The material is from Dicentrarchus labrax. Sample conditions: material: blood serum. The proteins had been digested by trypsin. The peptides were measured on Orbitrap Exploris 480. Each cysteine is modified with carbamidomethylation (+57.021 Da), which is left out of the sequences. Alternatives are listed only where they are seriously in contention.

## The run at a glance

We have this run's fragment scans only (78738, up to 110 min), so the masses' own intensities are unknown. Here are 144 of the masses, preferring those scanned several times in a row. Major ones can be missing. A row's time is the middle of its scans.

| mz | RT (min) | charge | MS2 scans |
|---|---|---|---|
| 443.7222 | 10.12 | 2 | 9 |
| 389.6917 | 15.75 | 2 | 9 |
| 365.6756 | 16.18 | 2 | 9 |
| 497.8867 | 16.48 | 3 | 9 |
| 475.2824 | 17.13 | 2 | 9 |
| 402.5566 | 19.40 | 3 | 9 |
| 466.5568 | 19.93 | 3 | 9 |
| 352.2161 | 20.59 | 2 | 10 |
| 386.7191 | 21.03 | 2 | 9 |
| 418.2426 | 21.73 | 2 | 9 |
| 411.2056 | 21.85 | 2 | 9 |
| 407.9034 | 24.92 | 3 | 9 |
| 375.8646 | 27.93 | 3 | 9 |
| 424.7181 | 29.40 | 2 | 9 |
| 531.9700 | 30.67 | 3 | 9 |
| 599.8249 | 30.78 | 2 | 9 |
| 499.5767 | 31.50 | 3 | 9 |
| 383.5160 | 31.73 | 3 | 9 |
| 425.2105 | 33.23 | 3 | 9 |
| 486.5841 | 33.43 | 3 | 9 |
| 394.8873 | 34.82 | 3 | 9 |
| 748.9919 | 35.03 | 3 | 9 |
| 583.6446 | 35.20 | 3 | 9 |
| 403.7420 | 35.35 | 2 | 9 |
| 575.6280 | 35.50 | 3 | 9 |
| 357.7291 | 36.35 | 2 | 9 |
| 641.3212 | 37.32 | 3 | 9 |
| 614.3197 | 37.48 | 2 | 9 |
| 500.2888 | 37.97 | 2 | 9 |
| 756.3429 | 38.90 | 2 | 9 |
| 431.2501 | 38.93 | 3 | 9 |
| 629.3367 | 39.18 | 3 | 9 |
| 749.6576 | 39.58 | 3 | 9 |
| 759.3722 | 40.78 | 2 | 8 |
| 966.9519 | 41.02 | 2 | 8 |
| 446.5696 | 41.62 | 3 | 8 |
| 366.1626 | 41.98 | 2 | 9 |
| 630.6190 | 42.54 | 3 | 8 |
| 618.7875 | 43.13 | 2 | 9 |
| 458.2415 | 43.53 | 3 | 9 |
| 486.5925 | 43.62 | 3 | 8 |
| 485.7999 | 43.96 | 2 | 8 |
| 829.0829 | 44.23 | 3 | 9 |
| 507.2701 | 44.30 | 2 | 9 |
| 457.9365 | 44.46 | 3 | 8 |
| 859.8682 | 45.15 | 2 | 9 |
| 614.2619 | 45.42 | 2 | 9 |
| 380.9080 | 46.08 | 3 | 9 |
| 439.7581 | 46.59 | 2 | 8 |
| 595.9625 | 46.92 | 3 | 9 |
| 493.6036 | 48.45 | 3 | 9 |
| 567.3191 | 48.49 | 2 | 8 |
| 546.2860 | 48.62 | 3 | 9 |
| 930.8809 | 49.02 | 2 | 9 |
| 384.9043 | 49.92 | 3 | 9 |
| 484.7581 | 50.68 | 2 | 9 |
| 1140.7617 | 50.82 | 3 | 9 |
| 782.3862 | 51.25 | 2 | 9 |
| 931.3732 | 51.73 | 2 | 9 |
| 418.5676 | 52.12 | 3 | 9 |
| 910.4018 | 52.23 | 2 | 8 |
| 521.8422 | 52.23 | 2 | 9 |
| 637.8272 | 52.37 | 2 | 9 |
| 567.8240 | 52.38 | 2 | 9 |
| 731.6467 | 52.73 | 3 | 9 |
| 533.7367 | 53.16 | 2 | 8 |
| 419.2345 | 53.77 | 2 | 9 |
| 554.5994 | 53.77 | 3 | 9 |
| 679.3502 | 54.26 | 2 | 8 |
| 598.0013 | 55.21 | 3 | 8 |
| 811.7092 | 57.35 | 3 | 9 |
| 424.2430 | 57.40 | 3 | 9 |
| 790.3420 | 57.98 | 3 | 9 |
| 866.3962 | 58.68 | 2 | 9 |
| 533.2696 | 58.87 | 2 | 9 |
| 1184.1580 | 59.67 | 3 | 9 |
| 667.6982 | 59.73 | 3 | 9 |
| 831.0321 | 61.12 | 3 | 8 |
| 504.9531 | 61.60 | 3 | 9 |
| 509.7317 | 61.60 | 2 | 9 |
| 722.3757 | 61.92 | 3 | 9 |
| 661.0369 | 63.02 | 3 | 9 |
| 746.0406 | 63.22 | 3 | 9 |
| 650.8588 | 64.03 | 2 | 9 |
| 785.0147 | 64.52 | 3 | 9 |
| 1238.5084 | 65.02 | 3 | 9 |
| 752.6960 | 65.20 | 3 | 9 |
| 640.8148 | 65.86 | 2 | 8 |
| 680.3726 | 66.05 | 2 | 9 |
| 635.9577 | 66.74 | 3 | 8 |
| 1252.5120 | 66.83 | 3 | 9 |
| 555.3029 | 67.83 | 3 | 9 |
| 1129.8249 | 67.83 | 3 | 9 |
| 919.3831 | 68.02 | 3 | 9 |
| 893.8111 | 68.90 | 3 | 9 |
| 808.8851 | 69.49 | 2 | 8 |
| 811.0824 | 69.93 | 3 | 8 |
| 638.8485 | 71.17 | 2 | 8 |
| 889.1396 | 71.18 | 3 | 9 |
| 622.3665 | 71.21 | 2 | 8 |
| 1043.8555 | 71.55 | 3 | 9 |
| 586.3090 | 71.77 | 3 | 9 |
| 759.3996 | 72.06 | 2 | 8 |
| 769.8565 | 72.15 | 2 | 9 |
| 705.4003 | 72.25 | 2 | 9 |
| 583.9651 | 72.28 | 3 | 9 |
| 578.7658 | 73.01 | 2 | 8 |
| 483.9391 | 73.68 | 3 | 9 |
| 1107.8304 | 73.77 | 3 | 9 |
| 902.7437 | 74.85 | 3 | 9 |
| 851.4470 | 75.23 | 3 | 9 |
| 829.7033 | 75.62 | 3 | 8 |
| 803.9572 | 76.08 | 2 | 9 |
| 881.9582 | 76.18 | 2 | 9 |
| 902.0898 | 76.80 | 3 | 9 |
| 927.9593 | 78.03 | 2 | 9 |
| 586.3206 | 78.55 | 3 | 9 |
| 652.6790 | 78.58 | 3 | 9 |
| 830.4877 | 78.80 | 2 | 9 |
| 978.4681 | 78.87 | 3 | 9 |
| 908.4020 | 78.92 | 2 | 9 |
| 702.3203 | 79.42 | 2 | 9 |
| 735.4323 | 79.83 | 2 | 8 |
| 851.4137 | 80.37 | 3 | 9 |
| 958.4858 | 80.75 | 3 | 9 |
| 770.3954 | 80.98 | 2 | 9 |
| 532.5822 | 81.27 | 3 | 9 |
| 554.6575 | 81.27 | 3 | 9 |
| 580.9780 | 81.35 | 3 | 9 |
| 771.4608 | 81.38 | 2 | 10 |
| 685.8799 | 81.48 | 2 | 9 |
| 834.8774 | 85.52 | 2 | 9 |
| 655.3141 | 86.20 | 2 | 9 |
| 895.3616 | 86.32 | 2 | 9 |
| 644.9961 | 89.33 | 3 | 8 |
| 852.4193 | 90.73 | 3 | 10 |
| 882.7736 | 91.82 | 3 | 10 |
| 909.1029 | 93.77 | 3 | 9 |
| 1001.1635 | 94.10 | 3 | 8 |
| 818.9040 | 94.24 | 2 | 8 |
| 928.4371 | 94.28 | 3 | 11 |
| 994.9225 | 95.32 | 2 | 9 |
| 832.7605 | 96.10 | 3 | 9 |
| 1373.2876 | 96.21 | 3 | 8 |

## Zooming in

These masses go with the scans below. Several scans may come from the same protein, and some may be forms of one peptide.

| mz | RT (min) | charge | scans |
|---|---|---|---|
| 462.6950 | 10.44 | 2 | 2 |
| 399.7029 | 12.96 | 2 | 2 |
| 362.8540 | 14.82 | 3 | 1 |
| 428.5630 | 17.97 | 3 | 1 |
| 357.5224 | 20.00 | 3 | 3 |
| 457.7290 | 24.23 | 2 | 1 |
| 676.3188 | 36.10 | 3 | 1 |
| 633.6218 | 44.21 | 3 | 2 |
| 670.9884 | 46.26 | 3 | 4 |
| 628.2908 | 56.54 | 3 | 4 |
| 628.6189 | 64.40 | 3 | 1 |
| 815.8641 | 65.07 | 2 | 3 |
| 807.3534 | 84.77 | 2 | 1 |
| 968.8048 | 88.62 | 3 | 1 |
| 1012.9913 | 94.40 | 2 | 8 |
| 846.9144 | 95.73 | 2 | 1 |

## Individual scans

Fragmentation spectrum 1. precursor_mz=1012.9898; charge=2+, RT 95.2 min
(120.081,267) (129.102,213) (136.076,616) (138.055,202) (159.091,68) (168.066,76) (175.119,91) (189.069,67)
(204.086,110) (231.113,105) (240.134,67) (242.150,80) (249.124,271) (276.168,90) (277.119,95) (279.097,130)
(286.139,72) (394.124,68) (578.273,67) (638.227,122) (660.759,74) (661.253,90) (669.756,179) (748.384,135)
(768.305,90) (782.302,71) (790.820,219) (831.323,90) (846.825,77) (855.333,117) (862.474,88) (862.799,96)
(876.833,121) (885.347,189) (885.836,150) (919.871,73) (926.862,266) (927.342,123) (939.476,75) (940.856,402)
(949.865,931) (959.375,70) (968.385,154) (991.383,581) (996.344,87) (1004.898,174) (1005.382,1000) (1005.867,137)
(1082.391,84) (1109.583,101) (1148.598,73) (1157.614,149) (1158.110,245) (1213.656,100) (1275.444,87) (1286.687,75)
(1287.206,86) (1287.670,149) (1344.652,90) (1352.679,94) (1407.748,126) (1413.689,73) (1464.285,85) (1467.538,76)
Call: NFDPAQGFTWIGLSDTQK (prob. 60%)
Protein: C-type lectin domain-containing protein (A0A8P4KB74), if the peptide is right
Explained peaks: F immonium 120.08, y1-H2O+ 129.10, W immonium 159.09, y5+ 578.27, y7+ 748.38, y10+ 1148.60, y12+ 1352.68

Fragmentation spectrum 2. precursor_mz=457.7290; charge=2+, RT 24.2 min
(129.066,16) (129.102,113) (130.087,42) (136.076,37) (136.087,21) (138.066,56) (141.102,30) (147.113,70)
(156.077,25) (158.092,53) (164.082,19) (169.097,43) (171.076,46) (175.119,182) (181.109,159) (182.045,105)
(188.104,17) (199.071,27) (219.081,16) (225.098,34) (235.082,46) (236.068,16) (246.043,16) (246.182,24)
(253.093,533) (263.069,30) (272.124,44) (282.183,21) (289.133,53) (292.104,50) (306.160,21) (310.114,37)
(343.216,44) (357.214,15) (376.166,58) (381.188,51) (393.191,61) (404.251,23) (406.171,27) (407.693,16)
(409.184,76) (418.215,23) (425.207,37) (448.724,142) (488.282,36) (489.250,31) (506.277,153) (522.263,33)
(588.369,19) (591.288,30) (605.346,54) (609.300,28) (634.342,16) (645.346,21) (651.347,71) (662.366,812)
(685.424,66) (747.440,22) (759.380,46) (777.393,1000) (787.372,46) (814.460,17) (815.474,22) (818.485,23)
Call: HDGVLSMR (prob. 99%)
Protein: Sushi domain-containing protein (A0A8C4NNZ1)
Explained peaks: y1-NH3+ 158.09, y1+ 175.12, internal SM 219.08, a2+ 225.10, b2-H2O+ 235.08, b2+ 253.09, internal DGV 272.12, y2-NH3+ 289.13, b3-H2O+ 292.10, y2+ 306.16, b3+ 310.11, internal GVLS 357.21, y3-NH3+ 376.17, a4+ 381.19, y3+ 393.19, b4+ 409.18, p-H2O++ 448.72, y4-NH3+ 489.25, y4+ 506.28, b5+ 522.26, b6-H2O+ 591.29, y5+ 605.35, b6+ 609.30, y6-NH3+ 645.35, y6+ 662.37, y7-H2O+ 759.38, y7+ 777.39

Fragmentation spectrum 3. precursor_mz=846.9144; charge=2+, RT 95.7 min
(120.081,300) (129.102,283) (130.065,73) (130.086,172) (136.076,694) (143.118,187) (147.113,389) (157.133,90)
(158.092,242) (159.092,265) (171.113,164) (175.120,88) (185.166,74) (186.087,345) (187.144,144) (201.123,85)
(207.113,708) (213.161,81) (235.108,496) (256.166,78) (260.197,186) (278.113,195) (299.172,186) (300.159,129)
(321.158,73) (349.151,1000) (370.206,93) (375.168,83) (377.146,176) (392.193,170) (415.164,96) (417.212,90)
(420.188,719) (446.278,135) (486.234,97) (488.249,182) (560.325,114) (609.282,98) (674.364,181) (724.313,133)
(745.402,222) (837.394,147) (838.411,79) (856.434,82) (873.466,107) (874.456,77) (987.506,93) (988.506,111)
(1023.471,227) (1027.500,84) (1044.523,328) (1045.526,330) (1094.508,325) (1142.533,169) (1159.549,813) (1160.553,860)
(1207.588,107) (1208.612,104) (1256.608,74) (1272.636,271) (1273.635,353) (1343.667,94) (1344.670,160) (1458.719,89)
Call: GLEWIAWIDSGSGSSK (prob. 99%)
Protein: Ig-like domain-containing protein (A0A8C4GXX1)
Explained peaks: y1-H2O+ 129.10, y1-NH3+ 130.09, a2+ 143.12, y1+ 147.11, W immonium 159.09, b2+ 171.11, b3+ 300.16, b4+ 486.23, y7+ 609.28, y8+ 724.31, y9+ 837.39, p-NH3++ 838.41, b7+ 856.43, y10+ 1023.47, y11+ 1094.51, y12+ 1207.59

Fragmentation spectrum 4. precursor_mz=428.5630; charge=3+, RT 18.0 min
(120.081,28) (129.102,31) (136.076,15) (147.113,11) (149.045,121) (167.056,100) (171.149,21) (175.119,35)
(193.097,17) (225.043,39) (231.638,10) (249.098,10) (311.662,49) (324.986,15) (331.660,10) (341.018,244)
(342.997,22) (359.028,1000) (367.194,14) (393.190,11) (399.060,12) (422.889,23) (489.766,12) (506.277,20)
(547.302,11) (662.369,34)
Against scan 2, this peptide measures about 369.22 Da heavier. The peaks in common include scan 2's y1+, y3+, y4+ and y6+.
Call: GRRHDGVLSMR (prob. 90%)
Protein: Sushi domain-containing protein (A0A8C4NNZ1)
Explained peaks: y1+ 175.12, b5++ 311.66, b6-NH3++ 331.66, y3+ 393.19, p-NH3+++ 422.89, b9++ 489.77, y4+ 506.28, y6+ 662.37

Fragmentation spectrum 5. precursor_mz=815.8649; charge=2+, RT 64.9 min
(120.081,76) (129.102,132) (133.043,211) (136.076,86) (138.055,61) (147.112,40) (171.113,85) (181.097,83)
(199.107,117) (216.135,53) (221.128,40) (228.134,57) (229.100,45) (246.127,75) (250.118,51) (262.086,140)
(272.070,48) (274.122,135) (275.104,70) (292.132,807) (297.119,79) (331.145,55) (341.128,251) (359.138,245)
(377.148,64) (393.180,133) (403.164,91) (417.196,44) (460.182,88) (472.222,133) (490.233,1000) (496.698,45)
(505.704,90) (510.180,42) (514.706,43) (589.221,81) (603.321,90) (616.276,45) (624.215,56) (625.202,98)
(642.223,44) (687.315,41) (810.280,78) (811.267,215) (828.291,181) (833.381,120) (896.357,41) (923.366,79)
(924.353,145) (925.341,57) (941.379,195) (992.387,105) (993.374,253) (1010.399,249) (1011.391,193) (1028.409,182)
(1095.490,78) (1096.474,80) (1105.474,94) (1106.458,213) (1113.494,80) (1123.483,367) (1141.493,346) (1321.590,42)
Call: QTCHDGEISLPTCI (prob. 99%)
Protein: Sushi domain-containing protein (A0A8C4NNZ1)
Explained peaks: C(cam) immonium 133.04, internal PT-CO 171.11, internal PT-H2O 181.10, internal PT 199.11, internal TC 262.09, y2-H2O+ 274.12, y2+ 292.13, internal PTC-H2O 341.13, internal PTC 359.14, y3+ 393.18, y4-H2O+ 472.22, y4+ 490.23, b9-H2O++ 505.70, b4-NH3+ 510.18, b9++ 514.71, y5+ 603.32, b5-H2O+ 624.22, b5-NH3+ 625.20, b5+ 642.22, b7-H2O+ 810.28, b7-NH3+ 811.27, b7+ 828.29, b8-H2O+ 923.37, b8-NH3+ 924.35, b8+ 941.38, b9-H2O+ 1010.40, b9-NH3+ 1011.39, b9+ 1028.41, a10+ 1113.49, b10-H2O+ 1123.48, b10+ 1141.49, b12-H2O+ 1321.59

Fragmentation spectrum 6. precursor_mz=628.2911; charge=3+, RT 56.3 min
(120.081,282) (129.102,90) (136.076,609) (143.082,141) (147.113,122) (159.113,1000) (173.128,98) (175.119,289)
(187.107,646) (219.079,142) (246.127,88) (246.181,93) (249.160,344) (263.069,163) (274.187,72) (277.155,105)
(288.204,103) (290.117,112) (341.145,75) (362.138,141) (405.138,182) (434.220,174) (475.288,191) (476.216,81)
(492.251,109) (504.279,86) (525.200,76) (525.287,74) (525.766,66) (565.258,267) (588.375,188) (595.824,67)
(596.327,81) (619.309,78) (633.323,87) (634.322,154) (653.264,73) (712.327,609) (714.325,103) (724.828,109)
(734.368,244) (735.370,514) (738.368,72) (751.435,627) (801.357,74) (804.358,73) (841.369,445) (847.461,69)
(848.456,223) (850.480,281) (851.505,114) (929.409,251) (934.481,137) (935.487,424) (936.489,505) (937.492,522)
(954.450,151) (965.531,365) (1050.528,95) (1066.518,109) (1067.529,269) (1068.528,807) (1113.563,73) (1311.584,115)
Call: LYSAHNDQLEFMCVR (prob. 99%)
Protein: Sushi domain-containing protein (A0A8C4NNZ1)
Explained peaks: F immonium 120.08, Y immonium 136.08, y1+ 175.12, a2+ 249.16, y2+ 274.19, b2+ 277.16, y3+ 434.22, y4+ 565.26, y5+ 712.33, y11++ 724.83, b7+ 801.36, y6+ 841.37, b8+ 929.41, y7+ 954.45, y10+ 1311.58
Likely also present: AAM[Oxidation]DVYLTQVK, 2+, precursor 627.82. Ions: b2+ 143.08, y1+ 147.11, y2+ 246.18, b3+ 290.12, y4+ 475.29, y5+ 588.38, y6+ 751.44, y8+ 965.53

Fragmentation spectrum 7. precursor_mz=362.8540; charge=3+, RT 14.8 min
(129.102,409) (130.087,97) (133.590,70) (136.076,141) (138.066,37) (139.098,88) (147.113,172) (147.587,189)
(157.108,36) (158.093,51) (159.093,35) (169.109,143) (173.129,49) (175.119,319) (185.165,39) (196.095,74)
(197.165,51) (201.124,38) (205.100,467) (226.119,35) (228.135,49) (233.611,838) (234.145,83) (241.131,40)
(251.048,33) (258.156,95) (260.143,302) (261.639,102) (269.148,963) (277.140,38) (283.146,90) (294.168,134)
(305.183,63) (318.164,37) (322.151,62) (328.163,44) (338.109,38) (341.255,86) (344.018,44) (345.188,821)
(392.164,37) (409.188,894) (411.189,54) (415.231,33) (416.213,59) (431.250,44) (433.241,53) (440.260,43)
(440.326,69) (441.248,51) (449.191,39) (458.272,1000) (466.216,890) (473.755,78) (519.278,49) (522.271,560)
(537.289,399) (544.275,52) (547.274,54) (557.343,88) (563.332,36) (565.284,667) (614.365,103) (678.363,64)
Call: RHDGVLSM[Oxidation]R (prob. 99%)
Protein: Sushi domain-containing protein (A0A8C4NNZ1)
Explained peaks: b2++ 147.59, y1-H2O+ 157.11, y1-NH3+ 158.09, internal LS-CO 173.13, y1+ 175.12, b3-H2O++ 196.10, internal LS 201.12, b3++ 205.10, b4++ 233.61, y2-CH4SO+ 258.16, y4++ 261.64, b2-NH3+ 277.14, b5++ 283.15, b2+ 294.17, y2+ 322.15, y3-CH4SO+ 345.19, b3-NH3+ 392.16, b4-NH3+ 449.19, y4-CH4SO+ 458.27, b4+ 466.22, y4+ 522.27, a5+ 537.29, b5-H2O+ 547.27, y5-CH4SO+ 557.34, b5+ 565.28, y6-CH4SO+ 614.37, b6+ 678.36

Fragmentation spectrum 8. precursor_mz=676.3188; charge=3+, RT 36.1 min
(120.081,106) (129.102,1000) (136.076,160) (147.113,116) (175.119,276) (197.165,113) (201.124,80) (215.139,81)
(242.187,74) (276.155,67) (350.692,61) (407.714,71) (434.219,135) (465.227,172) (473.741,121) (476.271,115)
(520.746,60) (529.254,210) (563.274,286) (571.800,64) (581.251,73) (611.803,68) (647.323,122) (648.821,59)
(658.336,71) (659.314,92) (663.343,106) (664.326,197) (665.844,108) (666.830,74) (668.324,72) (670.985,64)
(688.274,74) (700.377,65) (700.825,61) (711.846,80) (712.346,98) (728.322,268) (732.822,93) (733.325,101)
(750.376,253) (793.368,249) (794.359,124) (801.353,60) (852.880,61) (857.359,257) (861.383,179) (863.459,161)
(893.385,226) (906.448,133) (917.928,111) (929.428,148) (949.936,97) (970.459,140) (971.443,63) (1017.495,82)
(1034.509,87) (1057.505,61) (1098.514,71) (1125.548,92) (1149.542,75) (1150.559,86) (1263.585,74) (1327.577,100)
Against scan 6, the neutral mass is about 144.08 Da heavier. Shared peaks include scan 6's y1+ and y3+. Moved by the same mass: scan 6's y7+ to 1098.51 (y8+ here).
Call: KLYSAHNDQLEFM[Oxidation]CVR (prob. 99%)
Protein: Sushi domain-containing protein (A0A8C4NNZ1)
Explained peaks: F immonium 120.08, Y immonium 136.08, y1+ 175.12, b2+ 242.19, b6++ 350.69, b7++ 407.71, y3+ 434.22, b8++ 465.23, b9-NH3++ 520.75, b9++ 529.25, y4+ 581.25, y5-CH4SO+ 664.33, b6+ 700.38, y11-CH4SO++ 700.83, y5+ 728.32, y11++ 732.82, y11++ isotope 733.33, y6-CH4SO+ 793.37, y6+ 857.36, y14-CH4SO++ 861.38, y14++ 893.39, y7-CH4SO+ 906.45, y15-CH4SO++ 917.93, y15++ 949.94, y7+ 970.46, y8-CH4SO+ 1034.51, b9+ 1057.51, y8+ 1098.51, y9-CH4SO+ 1149.54, y10-CH4SO+ 1263.59, y10+ 1327.58

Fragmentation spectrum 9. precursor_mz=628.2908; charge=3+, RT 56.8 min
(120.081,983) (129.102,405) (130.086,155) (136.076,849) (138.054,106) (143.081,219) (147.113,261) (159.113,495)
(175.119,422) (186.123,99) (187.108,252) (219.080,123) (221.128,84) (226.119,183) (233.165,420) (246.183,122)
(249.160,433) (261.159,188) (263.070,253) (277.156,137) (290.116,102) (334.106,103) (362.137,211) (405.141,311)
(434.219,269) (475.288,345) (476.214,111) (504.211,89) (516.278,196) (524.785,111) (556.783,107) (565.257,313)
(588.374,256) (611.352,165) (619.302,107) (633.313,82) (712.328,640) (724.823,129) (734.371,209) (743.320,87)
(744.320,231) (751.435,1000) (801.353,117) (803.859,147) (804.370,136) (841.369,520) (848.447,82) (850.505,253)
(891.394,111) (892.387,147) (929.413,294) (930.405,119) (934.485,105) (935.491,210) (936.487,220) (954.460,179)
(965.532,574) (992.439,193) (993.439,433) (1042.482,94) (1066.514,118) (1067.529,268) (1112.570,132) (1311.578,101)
Same precursor as scan 6. Shared peaks include that scan's y1+, y3+, y4+, y5+, y6+, y7+, y10+ and y11++.
Call: LYSAHNDQLEFMCVR (prob. 99%)
Protein: Sushi domain-containing protein (A0A8C4NNZ1)
Explained peaks: F immonium 120.08, Y immonium 136.08, y1+ 175.12, a2+ 249.16, b2+ 277.16, y3+ 434.22, y4+ 565.26, y5+ 712.33, y11++ 724.82, b7+ 801.35, y13++ 803.86, y6+ 841.37, b8+ 929.41, y7+ 954.46, b9+ 1042.48, y10+ 1311.58
Likely also present: AAM[Oxidation]DVYLTQVK, 2+, precursor 627.82. Ions: b2+ 143.08, y1+ 147.11, y2+ 246.18, b3+ 290.12, b4+ 405.14, y4+ 475.29, b5+ 504.21, y5+ 588.37, y6+ 751.44, y7+ 850.51, y8+ 965.53, y9+ 1112.57

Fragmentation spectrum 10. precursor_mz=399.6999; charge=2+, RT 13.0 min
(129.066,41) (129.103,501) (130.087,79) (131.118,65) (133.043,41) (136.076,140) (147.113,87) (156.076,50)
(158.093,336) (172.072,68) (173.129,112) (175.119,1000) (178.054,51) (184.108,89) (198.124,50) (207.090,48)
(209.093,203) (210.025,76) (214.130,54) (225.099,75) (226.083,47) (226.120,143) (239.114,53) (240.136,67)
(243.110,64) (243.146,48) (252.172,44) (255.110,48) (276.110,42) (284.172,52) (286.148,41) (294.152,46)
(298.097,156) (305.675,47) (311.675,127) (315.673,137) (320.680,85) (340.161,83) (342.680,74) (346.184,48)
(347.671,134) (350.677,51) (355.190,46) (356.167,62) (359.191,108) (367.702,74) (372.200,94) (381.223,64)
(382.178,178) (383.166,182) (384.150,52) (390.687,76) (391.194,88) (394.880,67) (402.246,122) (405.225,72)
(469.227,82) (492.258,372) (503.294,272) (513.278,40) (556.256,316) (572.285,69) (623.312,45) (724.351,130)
Call: unassigned

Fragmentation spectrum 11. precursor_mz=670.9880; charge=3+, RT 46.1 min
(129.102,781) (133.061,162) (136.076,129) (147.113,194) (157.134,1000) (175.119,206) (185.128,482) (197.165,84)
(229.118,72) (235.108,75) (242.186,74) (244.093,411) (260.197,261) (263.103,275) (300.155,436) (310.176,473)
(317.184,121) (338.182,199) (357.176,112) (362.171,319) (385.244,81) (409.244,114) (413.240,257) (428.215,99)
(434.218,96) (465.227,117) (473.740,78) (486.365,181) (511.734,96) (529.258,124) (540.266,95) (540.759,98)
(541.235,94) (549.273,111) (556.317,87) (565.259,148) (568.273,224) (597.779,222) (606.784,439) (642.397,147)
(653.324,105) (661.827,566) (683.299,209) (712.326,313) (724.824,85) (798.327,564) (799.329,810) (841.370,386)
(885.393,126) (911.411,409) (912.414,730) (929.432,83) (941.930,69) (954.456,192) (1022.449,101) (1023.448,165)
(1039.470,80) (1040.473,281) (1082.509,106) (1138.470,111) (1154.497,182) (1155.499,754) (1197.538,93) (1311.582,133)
Relative to scan 8, the neutral mass is about 15.99 Da lighter. Recurring here: scan 8's b2+, b8++, b9++, y1+ and y3+. Shifted by that mass: scan 8's y4+ to 565.26, y5+ to 712.33, y6+ to 841.37, y7+ to 954.46, y8+ to 1082.51.
Call: KLYSAHNDQLEFMCVR (prob. 99%)
Protein: Sushi domain-containing protein (A0A8C4NNZ1)
Explained peaks: Y immonium 136.08, y1+ 175.12, b2+ 242.19, internal DQL 357.18, y3+ 434.22, b8++ 465.23, b9++ 529.26, y4+ 565.26, y5+ 712.33, y11++ 724.82, y6+ 841.37, y14++ 885.39, b8-NH3+ 912.41, y15++ 941.93, y7+ 954.46, b9-NH3+ 1040.47, y8+ 1082.51, y9+ 1197.54, y10+ 1311.58
Likely also present: ALDQLDDTEYR, 2+, precursor 669.81. Ions: b2+ 185.13, b3+ 300.16, y2+ 338.18, b4+ 428.22, y4+ 568.27, y5+ 683.30, y6+ 798.33, y7+ 911.41, y8+ 1039.47, y9+ 1154.50

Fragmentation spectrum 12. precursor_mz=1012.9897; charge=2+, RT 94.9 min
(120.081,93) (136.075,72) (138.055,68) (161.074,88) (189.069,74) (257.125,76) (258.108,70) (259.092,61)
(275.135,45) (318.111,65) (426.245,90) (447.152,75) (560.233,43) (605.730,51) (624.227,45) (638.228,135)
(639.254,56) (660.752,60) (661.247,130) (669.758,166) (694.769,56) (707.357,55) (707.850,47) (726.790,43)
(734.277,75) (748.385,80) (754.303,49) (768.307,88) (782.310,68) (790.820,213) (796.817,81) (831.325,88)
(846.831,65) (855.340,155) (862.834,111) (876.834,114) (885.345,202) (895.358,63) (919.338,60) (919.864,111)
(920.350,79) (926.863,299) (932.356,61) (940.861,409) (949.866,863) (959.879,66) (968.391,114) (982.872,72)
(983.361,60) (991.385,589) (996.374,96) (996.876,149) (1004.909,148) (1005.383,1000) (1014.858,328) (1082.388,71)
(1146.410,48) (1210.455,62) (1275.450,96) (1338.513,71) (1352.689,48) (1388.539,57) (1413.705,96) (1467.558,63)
Call: NFDPAQGFTWIGLSDTQK (prob. 60%)
Protein: C-type lectin domain-containing protein (A0A8P4KB74), if the peptide is right
Explained peaks: F immonium 120.08, y7+ 748.39, y12+ 1352.69

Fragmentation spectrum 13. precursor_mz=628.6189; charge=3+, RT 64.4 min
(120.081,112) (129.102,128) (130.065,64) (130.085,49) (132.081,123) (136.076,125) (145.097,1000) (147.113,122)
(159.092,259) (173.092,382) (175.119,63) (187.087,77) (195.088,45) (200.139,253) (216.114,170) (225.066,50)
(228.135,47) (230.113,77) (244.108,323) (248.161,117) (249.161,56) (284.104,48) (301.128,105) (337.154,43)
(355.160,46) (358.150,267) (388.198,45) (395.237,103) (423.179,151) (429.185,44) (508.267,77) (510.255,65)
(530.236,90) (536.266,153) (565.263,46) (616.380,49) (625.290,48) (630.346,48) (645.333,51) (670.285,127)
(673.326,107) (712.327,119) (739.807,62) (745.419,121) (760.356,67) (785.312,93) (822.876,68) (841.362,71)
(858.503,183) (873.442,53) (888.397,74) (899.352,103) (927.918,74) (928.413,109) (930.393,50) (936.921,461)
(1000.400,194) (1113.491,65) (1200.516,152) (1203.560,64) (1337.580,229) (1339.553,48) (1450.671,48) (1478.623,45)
Relative to scan 6, this peptide measures about 0.98 Da heavier. Shared peaks include that scan's y1+, y4+, y5+ and y6+. Shifted by that mass: scan 6's b8+ to 930.39.
Call: LYSAHN[Deamidated]DQLEFMCVR (prob. 50%) / LYSAHNDQ[Deamidated]LEFMCVR (prob. 15%)
Protein: Sushi domain-containing protein (A0A8C4NNZ1), if the peptide is right
Explained peaks (top candidate): F immonium 120.08, Y immonium 136.08, y1+ 175.12, a2+ 249.16, y4+ 565.26, b6-NH3+ 670.29, y5+ 712.33, b7-NH3+ 785.31, y6+ 841.36, b8+ 930.39

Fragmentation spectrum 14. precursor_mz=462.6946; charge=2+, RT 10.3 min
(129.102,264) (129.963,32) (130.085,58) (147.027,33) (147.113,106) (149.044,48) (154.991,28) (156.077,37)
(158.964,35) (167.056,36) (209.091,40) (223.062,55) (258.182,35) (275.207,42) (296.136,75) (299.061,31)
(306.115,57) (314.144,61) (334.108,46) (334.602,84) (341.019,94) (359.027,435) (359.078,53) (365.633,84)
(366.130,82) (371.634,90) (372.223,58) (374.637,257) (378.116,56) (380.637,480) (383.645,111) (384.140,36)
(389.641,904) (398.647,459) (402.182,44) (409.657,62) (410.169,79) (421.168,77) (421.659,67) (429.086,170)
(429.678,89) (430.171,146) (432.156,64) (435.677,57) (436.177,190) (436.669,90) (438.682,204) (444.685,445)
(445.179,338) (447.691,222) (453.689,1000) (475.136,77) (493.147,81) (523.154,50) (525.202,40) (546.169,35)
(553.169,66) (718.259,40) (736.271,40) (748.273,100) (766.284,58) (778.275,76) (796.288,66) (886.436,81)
Call: unknown

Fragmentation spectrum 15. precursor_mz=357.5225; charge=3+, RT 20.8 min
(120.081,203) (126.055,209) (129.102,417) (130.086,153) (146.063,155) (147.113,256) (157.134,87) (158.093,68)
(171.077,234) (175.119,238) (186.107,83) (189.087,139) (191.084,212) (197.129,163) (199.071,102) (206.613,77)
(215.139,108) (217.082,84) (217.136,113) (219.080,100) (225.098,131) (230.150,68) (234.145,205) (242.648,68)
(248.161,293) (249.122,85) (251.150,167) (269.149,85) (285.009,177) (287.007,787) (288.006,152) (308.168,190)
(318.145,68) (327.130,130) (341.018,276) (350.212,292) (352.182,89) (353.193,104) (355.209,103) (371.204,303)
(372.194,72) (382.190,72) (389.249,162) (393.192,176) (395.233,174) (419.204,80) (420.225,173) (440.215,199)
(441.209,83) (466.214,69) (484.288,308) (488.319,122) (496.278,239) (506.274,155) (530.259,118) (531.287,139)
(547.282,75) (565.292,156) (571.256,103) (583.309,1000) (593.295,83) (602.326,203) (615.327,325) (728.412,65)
Relative to scan 7, the neutral mass is about 15.99 Da lighter. Recurring here: scan 7's b4+, b5+ and y1+. Shifted by that mass: that scan's y4+ to 506.27.
Call: RHDGVLSMR (prob. 90%)
Protein: Sushi domain-containing protein (A0A8C4NNZ1)
Explained peaks: y1-NH3+ 158.09, y1+ 175.12, b4-NH3++ 225.10, y3+ 393.19, b8-NH3++ 440.22, b4+ 466.21, y4+ 506.27, b5-H2O+ 547.28, b5+ 565.29
Likely also present: QSEIMLHSK, 3+, precursor 358.19. Ions: y1+ 147.11, y2+ 234.15, y3+ 371.20, y4+ 484.29, y5+ 615.33, y6+ 728.41

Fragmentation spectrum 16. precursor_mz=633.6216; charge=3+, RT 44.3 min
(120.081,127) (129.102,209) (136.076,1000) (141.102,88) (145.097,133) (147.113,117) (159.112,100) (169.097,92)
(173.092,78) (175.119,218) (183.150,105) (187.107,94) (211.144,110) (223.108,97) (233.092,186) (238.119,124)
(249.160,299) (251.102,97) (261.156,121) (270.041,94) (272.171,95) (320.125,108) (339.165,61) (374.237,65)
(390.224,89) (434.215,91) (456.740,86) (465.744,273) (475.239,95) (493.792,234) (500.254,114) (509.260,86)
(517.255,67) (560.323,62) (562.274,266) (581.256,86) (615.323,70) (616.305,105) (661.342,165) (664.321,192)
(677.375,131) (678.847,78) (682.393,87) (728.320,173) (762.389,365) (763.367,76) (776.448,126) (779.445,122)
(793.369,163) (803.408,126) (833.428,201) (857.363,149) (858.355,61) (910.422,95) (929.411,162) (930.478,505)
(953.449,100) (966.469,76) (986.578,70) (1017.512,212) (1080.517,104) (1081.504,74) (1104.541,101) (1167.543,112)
Relative to scan 6, this peptide measures about 15.99 Da heavier. Recurring here: scan 6's b8+, y1+ and y3+. Shifted by that mass: scan 6's y4+ to 581.26, y5+ to 728.32, y6+ to 857.36.
Call: LYSAHNDQLEFM[Oxidation]CVR (prob. 90%)
Protein: Sushi domain-containing protein (A0A8C4NNZ1)
Explained peaks: F immonium 120.08, Y immonium 136.08, y1+ 175.12, a2+ 249.16, y3+ 434.22, y4-CH4SO+ 517.26, y4+ 581.26, y5-CH4SO+ 664.32, y5+ 728.32, y6+ 857.36, b8+ 929.41
Likely also present: YSSPATVSGWGR, 2+, precursor 634.31. Ions: b2+ 251.10, y4+ 475.24, y5+ 562.27, y6+ 661.34, y7+ 762.39, b8+ 793.37, y8+ 833.43, y9+ 930.48, y10+ 1017.51, y11+ 1104.54

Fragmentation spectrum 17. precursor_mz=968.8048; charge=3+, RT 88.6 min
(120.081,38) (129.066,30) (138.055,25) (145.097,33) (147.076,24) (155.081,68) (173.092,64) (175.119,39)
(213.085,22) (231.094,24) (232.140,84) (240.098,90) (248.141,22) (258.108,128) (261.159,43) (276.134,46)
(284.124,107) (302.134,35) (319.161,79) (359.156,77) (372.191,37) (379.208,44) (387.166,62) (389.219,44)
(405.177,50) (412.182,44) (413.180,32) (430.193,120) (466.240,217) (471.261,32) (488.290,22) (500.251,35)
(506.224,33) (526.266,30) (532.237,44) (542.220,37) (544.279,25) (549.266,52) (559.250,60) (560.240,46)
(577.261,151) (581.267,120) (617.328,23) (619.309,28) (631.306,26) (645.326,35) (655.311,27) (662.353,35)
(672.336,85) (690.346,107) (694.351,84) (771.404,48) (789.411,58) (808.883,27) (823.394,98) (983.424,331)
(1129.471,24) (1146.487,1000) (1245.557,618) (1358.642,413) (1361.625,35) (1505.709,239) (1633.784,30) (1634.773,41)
Call: not identified
Several fragments fit a peptide of similar m/z: ATEQFLVYCEIDSFGR, 2+, precursor 967.95. Ions: b2+ 173.09, y1+ 175.12, y2+ 232.14, b3+ 302.13, y3+ 379.21, b4+ 430.19, y4+ 466.24, b5+ 577.26, y5+ 581.27, b6+ 690.35, y6+ 694.35, b7+ 789.41, y7+ 823.39, y8+ 983.42, y9+ 1146.49, y10+ 1245.56, y11+ 1358.64, y12+ 1505.71

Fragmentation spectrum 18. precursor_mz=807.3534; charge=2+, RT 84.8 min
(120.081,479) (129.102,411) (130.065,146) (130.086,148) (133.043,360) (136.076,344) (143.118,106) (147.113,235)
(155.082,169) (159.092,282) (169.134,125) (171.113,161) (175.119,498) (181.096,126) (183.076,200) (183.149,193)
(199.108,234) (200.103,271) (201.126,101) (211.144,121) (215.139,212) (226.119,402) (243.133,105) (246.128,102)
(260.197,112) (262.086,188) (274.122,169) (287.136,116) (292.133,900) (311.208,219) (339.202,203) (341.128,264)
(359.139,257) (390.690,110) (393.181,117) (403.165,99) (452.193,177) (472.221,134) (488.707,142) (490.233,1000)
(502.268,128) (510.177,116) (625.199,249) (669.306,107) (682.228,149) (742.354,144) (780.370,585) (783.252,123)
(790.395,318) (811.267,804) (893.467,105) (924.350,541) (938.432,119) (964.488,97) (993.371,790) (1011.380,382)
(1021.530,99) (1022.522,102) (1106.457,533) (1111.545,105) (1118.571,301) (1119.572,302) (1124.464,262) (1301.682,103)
Compared with scan 5, this peptide measures about 17.02 Da lighter. The peaks in common include scan 5's y2+, y3+ and y4+. Shifted by that mass: scan 5's b5+ to 625.20, b7+ to 811.27, b8+ to 924.35, b9+ to 1011.38, b10+ to 1124.46.
Call: [Gln->pyro-Glu]-QTCHDGEISLPTCI (prob. 99%)
Protein: Sushi domain-containing protein (A0A8C4NNZ1)
Explained peaks: C(cam) immonium 133.04, y2-H2O+ 274.12, y2+ 292.13, internal PTC-H2O 341.13, internal PTC 359.14, y3+ 393.18, y4-H2O+ 472.22, y4+ 490.23, b4+ 510.18, b5+ 625.20, b6+ 682.23, b7+ 811.27, b8+ 924.35, b9-H2O+ 993.37, b9+ 1011.38, b10-H2O+ 1106.46, b10+ 1124.46

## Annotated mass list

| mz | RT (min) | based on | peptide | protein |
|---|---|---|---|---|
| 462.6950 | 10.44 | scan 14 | not assigned | - |
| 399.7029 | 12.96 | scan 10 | not assigned | - |
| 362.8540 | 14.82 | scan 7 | RHDGVLSM[Oxidation]R | Sushi domain-containing protein (A0A8C4NNZ1) |
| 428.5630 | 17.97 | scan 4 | GRRHDGVLSMR | Sushi domain-containing protein (A0A8C4NNZ1) |
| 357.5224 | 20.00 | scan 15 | RHDGVLSMR | Sushi domain-containing protein (A0A8C4NNZ1) |
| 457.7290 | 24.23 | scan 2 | HDGVLSMR | Sushi domain-containing protein (A0A8C4NNZ1) |
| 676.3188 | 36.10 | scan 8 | KLYSAHNDQLEFM[Oxidation]CVR | Sushi domain-containing protein (A0A8C4NNZ1) |
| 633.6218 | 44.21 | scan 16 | LYSAHNDQLEFM[Oxidation]CVR | Sushi domain-containing protein (A0A8C4NNZ1) |
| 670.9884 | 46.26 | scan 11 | KLYSAHNDQLEFMCVR | Sushi domain-containing protein (A0A8C4NNZ1) |
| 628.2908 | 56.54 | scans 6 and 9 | LYSAHNDQLEFMCVR | Sushi domain-containing protein (A0A8C4NNZ1) |
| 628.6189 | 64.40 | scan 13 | LYSAHN[Deamidated]DQLEFMCVR (uncertain) | Sushi domain-containing protein (A0A8C4NNZ1), if the peptide is right |
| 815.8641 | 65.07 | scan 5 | QTCHDGEISLPTCI | Sushi domain-containing protein (A0A8C4NNZ1) |
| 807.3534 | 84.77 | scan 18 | [Gln->pyro-Glu]-QTCHDGEISLPTCI | Sushi domain-containing protein (A0A8C4NNZ1) |
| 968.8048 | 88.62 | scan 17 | not assigned | - |
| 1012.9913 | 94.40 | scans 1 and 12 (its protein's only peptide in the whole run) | NFDPAQGFTWIGLSDTQK (uncertain) | C-type lectin domain-containing protein (A0A8P4KB74), if the peptide is right (rests on one peptide) |
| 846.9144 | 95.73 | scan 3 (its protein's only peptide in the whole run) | GLEWIAWIDSGSGSSK | Ig-like domain-containing protein (A0A8C4GXX1) (rests on one peptide) |

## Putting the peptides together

- Scans 2, 4, 5, 6, 7, 8, 9, 11, 15, 16 and 18: 6 peptides of Sushi domain-containing protein (A0A8C4NNZ1). These scans cover residues 1089-1129 of its 1129 residues. Scan 13 may belong here too.